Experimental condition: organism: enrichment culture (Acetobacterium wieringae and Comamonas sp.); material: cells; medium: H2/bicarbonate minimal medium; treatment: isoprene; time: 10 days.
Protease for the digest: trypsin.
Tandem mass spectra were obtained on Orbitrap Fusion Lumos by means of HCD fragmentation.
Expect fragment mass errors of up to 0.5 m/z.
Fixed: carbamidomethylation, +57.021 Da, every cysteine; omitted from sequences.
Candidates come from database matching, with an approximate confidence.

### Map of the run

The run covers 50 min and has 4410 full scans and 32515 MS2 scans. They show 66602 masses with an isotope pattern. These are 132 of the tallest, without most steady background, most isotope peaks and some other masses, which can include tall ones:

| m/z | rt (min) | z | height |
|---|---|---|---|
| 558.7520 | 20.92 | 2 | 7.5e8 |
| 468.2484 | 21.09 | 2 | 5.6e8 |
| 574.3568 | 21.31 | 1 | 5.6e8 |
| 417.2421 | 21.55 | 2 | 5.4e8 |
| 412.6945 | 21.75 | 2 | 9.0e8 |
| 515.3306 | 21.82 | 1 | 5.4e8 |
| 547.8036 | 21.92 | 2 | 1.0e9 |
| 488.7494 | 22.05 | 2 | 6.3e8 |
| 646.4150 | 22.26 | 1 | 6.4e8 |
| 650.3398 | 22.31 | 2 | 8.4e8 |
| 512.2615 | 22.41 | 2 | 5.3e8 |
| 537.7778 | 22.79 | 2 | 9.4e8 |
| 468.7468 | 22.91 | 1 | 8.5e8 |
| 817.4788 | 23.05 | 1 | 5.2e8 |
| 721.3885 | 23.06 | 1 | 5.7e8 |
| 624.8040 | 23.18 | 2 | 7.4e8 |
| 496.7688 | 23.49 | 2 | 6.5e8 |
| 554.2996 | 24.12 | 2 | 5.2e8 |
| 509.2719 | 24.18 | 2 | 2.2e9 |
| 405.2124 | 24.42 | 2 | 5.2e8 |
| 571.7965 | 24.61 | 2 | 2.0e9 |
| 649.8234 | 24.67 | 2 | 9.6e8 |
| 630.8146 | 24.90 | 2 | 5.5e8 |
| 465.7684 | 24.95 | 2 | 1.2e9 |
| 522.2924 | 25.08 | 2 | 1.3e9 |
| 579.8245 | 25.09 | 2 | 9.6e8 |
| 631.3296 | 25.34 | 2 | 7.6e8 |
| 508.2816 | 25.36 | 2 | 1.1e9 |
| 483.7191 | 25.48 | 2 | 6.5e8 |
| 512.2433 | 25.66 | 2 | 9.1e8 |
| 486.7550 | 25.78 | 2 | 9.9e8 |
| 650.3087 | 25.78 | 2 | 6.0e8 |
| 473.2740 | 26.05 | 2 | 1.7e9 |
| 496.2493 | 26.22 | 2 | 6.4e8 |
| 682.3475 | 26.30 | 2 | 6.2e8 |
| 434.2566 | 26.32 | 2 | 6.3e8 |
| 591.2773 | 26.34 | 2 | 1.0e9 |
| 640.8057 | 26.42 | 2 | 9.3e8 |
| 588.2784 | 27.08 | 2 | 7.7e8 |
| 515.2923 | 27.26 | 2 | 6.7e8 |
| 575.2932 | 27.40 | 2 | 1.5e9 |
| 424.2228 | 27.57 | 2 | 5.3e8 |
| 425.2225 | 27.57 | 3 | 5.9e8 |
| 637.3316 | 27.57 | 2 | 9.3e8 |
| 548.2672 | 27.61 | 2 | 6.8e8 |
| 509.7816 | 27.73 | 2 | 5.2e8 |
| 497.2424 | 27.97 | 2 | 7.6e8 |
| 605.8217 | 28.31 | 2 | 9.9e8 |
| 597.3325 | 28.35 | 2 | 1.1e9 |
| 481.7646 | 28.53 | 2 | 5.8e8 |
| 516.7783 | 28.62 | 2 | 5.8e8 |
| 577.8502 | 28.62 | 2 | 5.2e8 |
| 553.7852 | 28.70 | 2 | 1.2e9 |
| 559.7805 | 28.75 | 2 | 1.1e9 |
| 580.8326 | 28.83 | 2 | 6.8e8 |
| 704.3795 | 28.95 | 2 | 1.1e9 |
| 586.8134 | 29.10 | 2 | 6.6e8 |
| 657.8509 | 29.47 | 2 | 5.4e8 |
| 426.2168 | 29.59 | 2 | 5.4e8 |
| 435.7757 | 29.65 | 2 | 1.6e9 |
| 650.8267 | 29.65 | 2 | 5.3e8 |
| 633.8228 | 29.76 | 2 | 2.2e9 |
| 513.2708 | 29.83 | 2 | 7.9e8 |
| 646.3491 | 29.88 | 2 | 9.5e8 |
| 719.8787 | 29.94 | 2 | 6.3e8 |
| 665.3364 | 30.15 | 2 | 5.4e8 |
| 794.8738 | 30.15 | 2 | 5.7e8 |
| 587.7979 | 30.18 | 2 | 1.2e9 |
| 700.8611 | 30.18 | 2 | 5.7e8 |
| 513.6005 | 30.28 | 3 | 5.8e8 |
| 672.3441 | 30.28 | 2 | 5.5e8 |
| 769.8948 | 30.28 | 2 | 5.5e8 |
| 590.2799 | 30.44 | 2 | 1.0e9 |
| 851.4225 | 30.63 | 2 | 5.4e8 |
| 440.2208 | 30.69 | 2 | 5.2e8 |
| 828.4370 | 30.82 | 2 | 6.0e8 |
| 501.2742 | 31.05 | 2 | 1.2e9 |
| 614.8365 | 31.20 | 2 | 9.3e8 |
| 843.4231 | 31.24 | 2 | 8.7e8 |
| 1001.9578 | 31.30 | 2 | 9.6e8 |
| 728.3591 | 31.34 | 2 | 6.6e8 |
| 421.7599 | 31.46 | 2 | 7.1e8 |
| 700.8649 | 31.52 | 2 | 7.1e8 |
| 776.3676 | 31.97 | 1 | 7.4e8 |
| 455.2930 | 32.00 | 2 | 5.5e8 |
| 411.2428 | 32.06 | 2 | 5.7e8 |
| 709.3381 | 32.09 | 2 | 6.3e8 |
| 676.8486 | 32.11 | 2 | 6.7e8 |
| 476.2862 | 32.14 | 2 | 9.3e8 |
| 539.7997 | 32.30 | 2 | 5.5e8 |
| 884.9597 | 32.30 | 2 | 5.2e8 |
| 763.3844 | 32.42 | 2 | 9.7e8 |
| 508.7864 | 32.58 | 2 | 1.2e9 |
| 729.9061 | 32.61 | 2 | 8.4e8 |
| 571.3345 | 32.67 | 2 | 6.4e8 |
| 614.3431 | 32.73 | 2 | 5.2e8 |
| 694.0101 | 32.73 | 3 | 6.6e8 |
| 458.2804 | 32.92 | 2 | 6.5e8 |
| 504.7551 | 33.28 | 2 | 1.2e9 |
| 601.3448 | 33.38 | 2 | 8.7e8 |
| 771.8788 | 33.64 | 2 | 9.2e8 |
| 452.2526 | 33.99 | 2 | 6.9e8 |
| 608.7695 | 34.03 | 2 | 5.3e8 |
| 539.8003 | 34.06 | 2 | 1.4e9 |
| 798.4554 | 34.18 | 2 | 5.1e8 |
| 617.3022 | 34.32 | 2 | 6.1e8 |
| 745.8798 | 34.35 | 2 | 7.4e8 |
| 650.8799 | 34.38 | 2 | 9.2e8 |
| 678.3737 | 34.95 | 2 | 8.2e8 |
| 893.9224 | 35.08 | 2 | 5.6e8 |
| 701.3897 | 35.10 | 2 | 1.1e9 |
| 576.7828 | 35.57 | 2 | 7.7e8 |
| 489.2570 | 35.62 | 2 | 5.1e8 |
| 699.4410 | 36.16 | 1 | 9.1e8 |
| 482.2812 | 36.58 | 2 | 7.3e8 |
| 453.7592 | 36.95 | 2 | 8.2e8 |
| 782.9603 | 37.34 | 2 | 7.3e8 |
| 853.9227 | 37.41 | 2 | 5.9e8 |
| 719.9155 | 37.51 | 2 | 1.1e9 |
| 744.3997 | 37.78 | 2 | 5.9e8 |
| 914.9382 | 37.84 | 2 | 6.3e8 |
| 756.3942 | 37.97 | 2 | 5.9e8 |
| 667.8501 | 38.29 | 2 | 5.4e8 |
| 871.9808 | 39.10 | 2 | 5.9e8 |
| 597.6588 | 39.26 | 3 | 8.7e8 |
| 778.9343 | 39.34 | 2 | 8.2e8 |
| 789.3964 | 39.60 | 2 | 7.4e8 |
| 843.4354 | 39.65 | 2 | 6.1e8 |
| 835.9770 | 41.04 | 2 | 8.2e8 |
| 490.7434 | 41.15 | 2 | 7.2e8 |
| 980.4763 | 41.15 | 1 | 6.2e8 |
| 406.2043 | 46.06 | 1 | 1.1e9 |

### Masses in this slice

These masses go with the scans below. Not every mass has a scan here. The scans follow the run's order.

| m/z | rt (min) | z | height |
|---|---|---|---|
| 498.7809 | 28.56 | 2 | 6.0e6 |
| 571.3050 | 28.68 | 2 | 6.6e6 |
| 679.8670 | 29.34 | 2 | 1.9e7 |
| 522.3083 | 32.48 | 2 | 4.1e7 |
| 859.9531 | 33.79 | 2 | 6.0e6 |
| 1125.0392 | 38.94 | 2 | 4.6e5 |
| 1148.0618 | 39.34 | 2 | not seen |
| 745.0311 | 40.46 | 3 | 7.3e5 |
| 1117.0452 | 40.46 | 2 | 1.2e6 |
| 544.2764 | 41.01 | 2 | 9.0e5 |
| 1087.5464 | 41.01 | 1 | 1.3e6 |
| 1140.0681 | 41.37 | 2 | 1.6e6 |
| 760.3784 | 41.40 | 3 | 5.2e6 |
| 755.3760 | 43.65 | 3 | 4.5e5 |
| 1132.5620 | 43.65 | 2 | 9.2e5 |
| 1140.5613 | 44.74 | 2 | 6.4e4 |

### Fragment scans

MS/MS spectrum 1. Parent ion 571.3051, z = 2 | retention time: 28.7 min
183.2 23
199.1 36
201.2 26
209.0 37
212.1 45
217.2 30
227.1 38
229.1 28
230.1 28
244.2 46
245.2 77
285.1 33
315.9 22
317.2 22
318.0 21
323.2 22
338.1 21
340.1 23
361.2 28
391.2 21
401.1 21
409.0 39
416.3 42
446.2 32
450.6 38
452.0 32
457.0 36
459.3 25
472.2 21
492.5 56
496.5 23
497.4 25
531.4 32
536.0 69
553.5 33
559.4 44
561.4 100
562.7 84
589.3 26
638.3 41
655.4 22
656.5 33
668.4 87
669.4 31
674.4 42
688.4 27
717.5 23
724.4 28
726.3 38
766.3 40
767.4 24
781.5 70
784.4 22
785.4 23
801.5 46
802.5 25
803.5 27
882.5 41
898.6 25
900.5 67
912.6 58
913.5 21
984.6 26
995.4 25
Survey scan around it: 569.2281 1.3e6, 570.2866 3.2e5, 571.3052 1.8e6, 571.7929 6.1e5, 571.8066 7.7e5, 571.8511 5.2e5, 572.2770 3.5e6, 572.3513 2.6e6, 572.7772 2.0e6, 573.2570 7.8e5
Suggested sequence: ASAMLHDVGIK
Posterior probability: 99%
Labelled peaks: y3 (317.2), y4 (416.3), y5 (531.4), y6 (668.4), y7 (781.5), y7^2 (391.2), y8 (912.6), y8^2 (457.0), y9^2 (492.5), y10^2 (536.0), b4 (361.2), b7 (726.3), b9 (882.5), b10 (995.4), b3-H2O (212.1), prec-H2O^2 (562.7), y6 M+1 (669.4), y8 M+1 (913.5)

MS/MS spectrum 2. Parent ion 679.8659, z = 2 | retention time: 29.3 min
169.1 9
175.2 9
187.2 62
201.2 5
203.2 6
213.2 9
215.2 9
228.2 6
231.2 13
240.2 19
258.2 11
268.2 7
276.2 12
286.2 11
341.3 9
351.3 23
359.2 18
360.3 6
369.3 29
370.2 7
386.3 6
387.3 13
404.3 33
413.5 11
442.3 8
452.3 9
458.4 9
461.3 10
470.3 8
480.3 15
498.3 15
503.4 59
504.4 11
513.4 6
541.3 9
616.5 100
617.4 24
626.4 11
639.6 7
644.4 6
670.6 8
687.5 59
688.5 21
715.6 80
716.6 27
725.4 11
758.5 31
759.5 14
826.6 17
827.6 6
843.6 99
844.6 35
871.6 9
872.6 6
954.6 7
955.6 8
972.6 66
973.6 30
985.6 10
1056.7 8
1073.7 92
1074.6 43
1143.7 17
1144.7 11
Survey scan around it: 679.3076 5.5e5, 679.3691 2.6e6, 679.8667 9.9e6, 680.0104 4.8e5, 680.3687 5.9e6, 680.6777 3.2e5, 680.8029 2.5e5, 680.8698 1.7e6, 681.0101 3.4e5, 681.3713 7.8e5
Suggested sequence: EGVTEQVIVQTR
Posterior probability: 99%
Labelled peaks: y1 (175.2), y2 (276.2), y3 (404.3), y4 (503.4), y5 (616.5), y6 (715.6), y7 (843.6), y8 (972.6), y9 (1073.7), b2 (187.2), b3 (286.2), b4 (387.3), b6 (644.4), b9 (955.6), y3-H2O (386.3), y7-NH3 (826.6), y7-H2O^2 (413.5), y8-H2O (954.6), y9-NH3 (1056.7), b2-H2O (169.1), b3-H2O (268.2), b4-H2O (369.3), b5-H2O (498.3), b6-H2O (626.4), b7-H2O (725.4), a4 (359.2), a3 or y2-H2O (258.2), y4 M+1 (504.4), y5 M+1 (617.4), y6 M+1 (716.6), y7-NH3 M+1 (827.6), y7 M+1 (844.6), y8 M+1 (973.6), y9 M+1 (1074.6)

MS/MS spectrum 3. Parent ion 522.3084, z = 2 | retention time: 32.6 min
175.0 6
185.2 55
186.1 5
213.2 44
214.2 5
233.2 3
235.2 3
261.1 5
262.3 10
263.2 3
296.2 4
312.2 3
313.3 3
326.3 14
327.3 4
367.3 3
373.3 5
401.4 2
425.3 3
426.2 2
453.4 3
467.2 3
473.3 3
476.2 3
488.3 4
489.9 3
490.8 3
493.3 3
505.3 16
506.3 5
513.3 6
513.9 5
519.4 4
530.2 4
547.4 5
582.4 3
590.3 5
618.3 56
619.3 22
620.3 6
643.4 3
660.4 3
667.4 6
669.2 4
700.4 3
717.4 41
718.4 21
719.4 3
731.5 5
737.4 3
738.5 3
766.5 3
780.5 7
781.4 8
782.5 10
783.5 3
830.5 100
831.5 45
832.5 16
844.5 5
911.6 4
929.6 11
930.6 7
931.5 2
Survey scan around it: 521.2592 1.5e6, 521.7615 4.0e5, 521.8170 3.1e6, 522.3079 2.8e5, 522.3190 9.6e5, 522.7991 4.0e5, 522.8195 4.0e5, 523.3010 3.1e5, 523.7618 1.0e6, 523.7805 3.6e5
Suggested sequence: IVLVIN(deam)ESR
Posterior probability: 70%
Also possible: other (prob. 30%)
Labelled peaks: y1 (175.0), y2 (262.3), y5 (619.3), y6 (718.4), y7 (831.5), b2 (213.2), b3 (326.3), b4 (425.3), b7 (782.5), y3-H2O (373.3), y4-H2O (488.3), y6-H2O (700.4), a2 (185.2), y5 M+1 (620.3), y6 M+1 (719.4), b7 M+1 (783.5), y7 M+1 (832.5)

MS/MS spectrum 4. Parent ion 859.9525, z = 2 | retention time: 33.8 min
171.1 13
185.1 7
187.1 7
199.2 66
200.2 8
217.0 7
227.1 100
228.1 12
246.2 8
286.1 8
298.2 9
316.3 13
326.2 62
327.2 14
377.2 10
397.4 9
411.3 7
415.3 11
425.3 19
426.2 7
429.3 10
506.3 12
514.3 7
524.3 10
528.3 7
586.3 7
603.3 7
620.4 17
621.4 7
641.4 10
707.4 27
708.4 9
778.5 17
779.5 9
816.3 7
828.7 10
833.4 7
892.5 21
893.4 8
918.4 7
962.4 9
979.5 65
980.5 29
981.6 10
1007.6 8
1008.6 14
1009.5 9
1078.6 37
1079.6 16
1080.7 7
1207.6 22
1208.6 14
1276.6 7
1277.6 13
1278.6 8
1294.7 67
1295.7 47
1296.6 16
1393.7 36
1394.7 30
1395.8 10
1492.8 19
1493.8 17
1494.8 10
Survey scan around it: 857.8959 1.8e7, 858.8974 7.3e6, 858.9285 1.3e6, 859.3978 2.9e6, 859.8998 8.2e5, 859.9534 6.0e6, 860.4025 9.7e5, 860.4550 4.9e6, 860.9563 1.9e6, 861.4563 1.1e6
Suggested sequence: IIVVSEVSNASNEMVK
Posterior probability: 99%
Labelled peaks: y2 (246.2), y3 (377.2), y4 (506.3), y5 (620.4), y6 (707.4), y7 (778.5), y8 (892.5), y9 (979.5), y10 (1078.6), y11 (1207.6), y12 (1294.7), y13 (1393.7), y14 (1492.8), b2 (227.1), b3 (326.2), b4 (425.3), b6 (641.4), y5-NH3 (603.3), y9-NH3 (962.4), y12-H2O (1276.6), y12-NH3 (1277.6), a2 (199.2), a3 (298.2), a4 (397.4), b4 M+1 (426.2), y5 M+1 (621.4), y6 M+1 (708.4), y7 M+1 (779.5), y8 M+1 (893.4), y9 M+1 (980.5), y10 M+1 (1079.6), y11 M+1 (1208.6), y12-NH3 M+1 (1278.6), y12 M+1 (1295.7), y13 M+1 (1394.7), y14 M+1 (1493.8)

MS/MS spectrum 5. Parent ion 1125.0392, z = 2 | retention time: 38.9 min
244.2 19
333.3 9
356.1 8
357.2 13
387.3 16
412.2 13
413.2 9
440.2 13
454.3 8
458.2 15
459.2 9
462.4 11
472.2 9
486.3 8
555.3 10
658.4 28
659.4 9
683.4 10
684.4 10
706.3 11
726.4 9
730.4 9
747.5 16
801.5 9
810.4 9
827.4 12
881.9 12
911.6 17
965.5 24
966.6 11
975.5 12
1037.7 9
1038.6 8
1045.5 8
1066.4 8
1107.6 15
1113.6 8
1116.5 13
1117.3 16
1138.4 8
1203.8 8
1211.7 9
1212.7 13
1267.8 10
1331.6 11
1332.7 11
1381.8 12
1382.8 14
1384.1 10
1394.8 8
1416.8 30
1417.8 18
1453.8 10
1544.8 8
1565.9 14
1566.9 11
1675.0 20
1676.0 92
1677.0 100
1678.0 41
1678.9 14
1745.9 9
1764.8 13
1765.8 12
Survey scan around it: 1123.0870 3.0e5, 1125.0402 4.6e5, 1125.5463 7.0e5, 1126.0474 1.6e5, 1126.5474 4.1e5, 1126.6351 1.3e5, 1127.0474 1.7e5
Suggested sequence: EGVAFEDAVENIDIGGPTM(ox)LR
Posterior probability: 90%
Labelled peaks: y7 (747.5), y9 (975.5), y12 (1331.6), y16 (1745.9), b4 (357.2), b5-H2O (486.3), b8-H2O (801.5), b7-H2O or y7-NH3 (730.4), y12 M+1 (1332.7)

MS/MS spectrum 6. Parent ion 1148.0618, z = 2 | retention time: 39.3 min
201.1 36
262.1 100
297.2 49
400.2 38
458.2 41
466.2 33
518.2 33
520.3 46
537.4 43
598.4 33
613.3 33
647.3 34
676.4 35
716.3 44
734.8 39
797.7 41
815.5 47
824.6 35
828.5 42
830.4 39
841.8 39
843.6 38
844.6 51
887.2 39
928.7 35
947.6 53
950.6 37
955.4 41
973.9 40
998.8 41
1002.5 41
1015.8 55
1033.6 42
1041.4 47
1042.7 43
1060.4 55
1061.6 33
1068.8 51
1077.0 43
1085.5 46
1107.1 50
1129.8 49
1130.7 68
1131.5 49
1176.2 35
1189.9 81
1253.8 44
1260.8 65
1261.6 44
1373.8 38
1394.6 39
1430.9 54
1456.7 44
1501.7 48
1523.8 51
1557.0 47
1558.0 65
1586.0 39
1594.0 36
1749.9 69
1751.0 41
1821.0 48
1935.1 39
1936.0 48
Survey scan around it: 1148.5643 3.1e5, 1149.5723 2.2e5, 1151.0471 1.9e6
Suggested sequence: NM(ox)VNATM(ox)AGLAELTTVEEVAAK
Posterior probability: 99%
Labelled peaks: y9 (947.6), y12 (1260.8), y13 (1373.8), y14 (1430.9), y15 (1501.7), y17 (1749.9), y18 (1821.0), y19 (1935.1), b2 (262.1), b6 (647.3), y12 M+1 (1261.6), y17 M+1 (1751.0), y19 M+1 (1936.0)

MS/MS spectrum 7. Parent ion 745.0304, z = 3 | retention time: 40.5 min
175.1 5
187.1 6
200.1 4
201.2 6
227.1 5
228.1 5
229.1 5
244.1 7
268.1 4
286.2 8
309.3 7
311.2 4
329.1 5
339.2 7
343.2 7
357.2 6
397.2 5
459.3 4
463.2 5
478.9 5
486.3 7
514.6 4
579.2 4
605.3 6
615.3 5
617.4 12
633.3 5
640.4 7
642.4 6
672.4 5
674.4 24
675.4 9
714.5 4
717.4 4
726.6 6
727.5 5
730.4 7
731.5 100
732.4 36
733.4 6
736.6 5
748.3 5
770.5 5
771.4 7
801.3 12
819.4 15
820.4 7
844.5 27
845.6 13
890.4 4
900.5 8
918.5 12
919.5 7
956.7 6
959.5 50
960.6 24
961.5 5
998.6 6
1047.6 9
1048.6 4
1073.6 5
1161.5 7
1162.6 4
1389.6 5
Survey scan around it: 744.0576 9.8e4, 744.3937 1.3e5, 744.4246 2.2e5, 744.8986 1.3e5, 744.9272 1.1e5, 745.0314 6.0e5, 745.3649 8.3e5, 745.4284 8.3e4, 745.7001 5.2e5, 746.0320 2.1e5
Compared with scan 5, this peptide measures about 15.99 Da lighter. The peaks in common include scan 5's b4. Shifted by that mass: that scan's y7 to 731.5, y9 to 959.5.
Suggested sequence: EGVAFEDAVENIDIGGPTMLR
Posterior probability: 99%
Labelled peaks: y1 (175.1), y5 (617.4), y5^2 (309.3), y6 (674.4), y7 (731.5), y8 (844.5), y9 (959.5), y15^2 (801.3), b2 (187.1), b3 (286.2), b4 (357.2), b6 (633.3), b7 (748.3), b8 (819.4), b9 (918.5), b10 (1047.6), b11 (1161.5), b13 (1389.6), y7-NH3 (714.5), b3-H2O (268.1), b4-H2O (339.2), b5-H2O (486.3), b6-H2O (615.3), b7-H2O (730.4), b9-H2O (900.5), b15-H2O^2 (771.4), a6 (605.3), a9 (890.4), y6 M+1 (675.4), y7 M+1 (732.4), b8 M+1 (820.4), y8 M+1 (845.6), b9 M+1 (919.5), y9 M+1 (960.6), b10 M+1 (1048.6), b11 M+1 (1162.6)

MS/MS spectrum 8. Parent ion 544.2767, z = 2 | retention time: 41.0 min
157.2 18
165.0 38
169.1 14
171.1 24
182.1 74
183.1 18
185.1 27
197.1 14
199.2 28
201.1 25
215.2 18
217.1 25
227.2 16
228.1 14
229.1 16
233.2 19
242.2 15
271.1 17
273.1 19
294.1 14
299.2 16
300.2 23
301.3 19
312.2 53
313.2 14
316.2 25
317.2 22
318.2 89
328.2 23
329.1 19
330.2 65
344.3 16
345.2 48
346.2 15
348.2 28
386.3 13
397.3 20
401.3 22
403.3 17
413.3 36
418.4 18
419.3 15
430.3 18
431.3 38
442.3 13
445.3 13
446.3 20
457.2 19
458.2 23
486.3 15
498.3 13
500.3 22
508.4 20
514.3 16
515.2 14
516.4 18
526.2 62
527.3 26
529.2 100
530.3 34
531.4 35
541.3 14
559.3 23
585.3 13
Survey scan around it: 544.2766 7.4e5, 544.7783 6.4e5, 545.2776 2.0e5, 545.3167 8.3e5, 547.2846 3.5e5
Suggested sequence: GLFLGAPSYY
Posterior probability: 98%
Labelled peaks: y1 (182.1), y2 (345.2), y4 (529.2), b2 (171.1), b3 (318.2), b4 (431.3), b6 (559.3), b3-H2O (300.2), b4-H2O (413.3), b6-H2O (541.3), a4 (403.3), y4 M+1 (530.3)

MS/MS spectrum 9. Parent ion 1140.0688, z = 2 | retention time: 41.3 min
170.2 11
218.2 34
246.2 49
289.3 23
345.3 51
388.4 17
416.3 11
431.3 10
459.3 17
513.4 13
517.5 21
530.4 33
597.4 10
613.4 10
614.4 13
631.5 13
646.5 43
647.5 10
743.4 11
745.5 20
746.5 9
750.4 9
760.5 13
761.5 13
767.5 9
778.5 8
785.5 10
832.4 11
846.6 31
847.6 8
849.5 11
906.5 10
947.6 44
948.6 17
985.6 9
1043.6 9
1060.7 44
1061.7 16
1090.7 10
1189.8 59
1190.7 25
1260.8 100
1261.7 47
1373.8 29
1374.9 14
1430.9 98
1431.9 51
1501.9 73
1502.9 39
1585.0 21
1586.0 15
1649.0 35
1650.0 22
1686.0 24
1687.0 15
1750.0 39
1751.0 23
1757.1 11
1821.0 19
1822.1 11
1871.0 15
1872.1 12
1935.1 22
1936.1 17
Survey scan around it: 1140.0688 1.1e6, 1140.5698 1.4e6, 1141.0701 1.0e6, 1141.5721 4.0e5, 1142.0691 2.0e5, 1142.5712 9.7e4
Relative to scan 6, this peptide measures about 15.99 Da lighter. Shared peaks include scan 6's y9, y12, y13, y14, y15, y17, y18 and y19. Shifted by that mass: scan 6's b2 to 246.2, b6 to 631.5.
Suggested sequence: NMVNATM(ox)AGLAELTTVEEVAAK
Posterior probability: 99%
Labelled peaks: y3 (289.3), y4 (388.4), y5 (517.5), y6 (646.5), y7 (745.5), y8 (846.6), y9 (947.6), y10 (1060.7), y11 (1189.8), y12 (1260.8), y13 (1373.8), y14 (1430.9), y15 (1501.9), y16 (1649.0), y17 (1750.0), y18 (1821.0), y19 (1935.1), b2 (246.2), b3 (345.3), b4 (459.3), b5 (530.4), b6 (631.5), b7 (778.5), b8 (849.5), b9 (906.5), b11 (1090.7), y10-NH3 (1043.6), b5-NH3 (513.4), b6-H2O (613.4), b6-NH3 (614.4), b7-H2O (760.5), b8-NH3 (832.4), a4 (431.3), a7 (750.4), a2 or y2 (218.2), y6 M+1 (647.5), y7 M+1 (746.5), y8 M+1 (847.6), y9 M+1 (948.6), y10 M+1 (1061.7), y11 M+1 (1190.7), y12 M+1 (1261.7), y13 M+1 (1374.9), y14 M+1 (1431.9), y15 M+1 (1502.9), y16 M+1 (1650.0), y17 M+1 (1751.0), y18 M+1 (1822.1), y19 M+1 (1936.1)

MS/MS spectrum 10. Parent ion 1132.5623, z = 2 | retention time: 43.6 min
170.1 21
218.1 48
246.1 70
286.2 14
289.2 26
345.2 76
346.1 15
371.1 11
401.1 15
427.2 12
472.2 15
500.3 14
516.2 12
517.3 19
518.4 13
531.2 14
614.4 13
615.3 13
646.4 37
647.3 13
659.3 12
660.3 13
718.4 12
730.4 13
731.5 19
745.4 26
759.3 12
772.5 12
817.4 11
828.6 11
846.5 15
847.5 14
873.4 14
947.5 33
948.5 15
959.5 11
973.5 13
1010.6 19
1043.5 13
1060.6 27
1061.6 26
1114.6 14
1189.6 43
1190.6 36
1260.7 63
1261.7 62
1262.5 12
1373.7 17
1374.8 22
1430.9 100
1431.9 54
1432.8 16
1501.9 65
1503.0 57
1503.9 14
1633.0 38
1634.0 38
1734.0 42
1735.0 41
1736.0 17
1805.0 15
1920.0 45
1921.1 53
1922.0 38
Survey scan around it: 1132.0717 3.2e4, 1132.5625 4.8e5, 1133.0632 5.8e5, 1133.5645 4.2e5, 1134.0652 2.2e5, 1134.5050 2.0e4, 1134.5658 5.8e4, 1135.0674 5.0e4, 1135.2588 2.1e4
Relative to scan 9, the neutral mass is about 15.01 Da lighter. The peaks in common include that scan's y8, y9, y10, y11, y12, y13, y14 and y15. Moved by the same mass: scan 9's y19 to 1920.0.
Suggested sequence: NMVN(deam)ATMAGLAELTTVEEVAAK
Posterior probability: 95%
Labelled peaks: y3 (289.2), y5 (517.3), y6 (646.4), y7 (745.4), y8 (846.5), y9 (947.5), y10 (1060.6), y11 (1189.6), y12 (1260.7), y13 (1373.7), y14 (1430.9), y15 (1501.9), y16 (1633.0), y17 (1734.0), y18 (1805.0), y19 (1920.0), b2 (246.1), b3 (345.2), b5 (531.2), y5-NH3 (500.3), y10-NH3 (1043.5), b6-H2O (614.4), b8-NH3 (817.4), b9-H2O (873.4), a2 or y2 (218.1), y6 M+1 (647.3), y9 M+1 (948.5), y11 M+1 (1190.6), y12 M+1 (1261.7), y14 M+1 (1431.9), y15 M+1 (1503.0), y16 M+1 (1634.0), y17 M+1 (1735.0), y19 M+1 (1921.1)

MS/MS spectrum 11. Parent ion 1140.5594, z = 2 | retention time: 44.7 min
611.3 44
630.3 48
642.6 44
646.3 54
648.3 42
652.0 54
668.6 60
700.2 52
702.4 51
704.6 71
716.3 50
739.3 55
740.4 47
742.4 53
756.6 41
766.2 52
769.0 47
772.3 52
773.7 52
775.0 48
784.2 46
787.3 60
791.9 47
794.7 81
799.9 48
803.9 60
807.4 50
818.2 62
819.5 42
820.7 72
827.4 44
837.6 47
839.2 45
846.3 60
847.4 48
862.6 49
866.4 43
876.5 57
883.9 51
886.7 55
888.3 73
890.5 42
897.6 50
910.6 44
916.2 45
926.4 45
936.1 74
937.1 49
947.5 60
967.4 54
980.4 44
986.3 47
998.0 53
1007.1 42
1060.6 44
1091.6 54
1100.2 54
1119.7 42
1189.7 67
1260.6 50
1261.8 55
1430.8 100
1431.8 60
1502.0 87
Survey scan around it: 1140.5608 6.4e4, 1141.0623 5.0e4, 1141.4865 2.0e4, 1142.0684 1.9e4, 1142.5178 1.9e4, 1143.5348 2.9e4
Suggested sequence: NM(ox)VN(deam)ATMAGLAELTTVEEVAAK
Posterior probability: 40%
Also possible: N(deam)M(ox)VNATMAGLAELTTVEEVAAK (prob. 20%); N(deam)MVNATM(ox)AGLAELTTVEEVAAK (prob. 20%); other (prob. 20%)
These differ only in where the modification sits.
Labelled peaks under the best match: y6 (646.3), y8 (846.3), y9 (947.5), y10 (1060.6), y11 (1189.7), y12 (1260.6), y14 (1430.8), y15 (1502.0), b6 (648.3), b11 (1091.6), y14 M+1 (1431.8)

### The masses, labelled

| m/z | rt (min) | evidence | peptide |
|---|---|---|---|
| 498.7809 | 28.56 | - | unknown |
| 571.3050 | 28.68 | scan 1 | ASAMLHDVGIK |
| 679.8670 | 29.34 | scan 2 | EGVTEQVIVQTR |
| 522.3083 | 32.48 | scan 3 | IVLVIN(deam)ESR (uncertain) |
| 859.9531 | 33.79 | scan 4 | IIVVSEVSNASNEMVK |
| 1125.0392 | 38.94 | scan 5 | EGVAFEDAVENIDIGGPTM(ox)LR |
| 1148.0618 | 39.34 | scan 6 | NM(ox)VNATM(ox)AGLAELTTVEEVAAK |
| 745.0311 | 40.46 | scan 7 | EGVAFEDAVENIDIGGPTMLR |
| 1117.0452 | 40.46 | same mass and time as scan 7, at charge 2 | EGVAFEDAVENIDIGGPTMLR |
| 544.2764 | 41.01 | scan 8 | GLFLGAPSYY |
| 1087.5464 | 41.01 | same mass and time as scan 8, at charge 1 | GLFLGAPSYY |
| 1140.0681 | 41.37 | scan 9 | NMVNATM(ox)AGLAELTTVEEVAAK |
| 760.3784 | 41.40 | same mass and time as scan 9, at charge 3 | NMVNATM(ox)AGLAELTTVEEVAAK |
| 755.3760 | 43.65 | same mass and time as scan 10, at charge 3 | NMVN(deam)ATMAGLAELTTVEEVAAK |
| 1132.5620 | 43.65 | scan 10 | NMVN(deam)ATMAGLAELTTVEEVAAK |
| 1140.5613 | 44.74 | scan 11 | NM(ox)VN(deam)ATMAGLAELTTVEEVAAK (site uncertain) |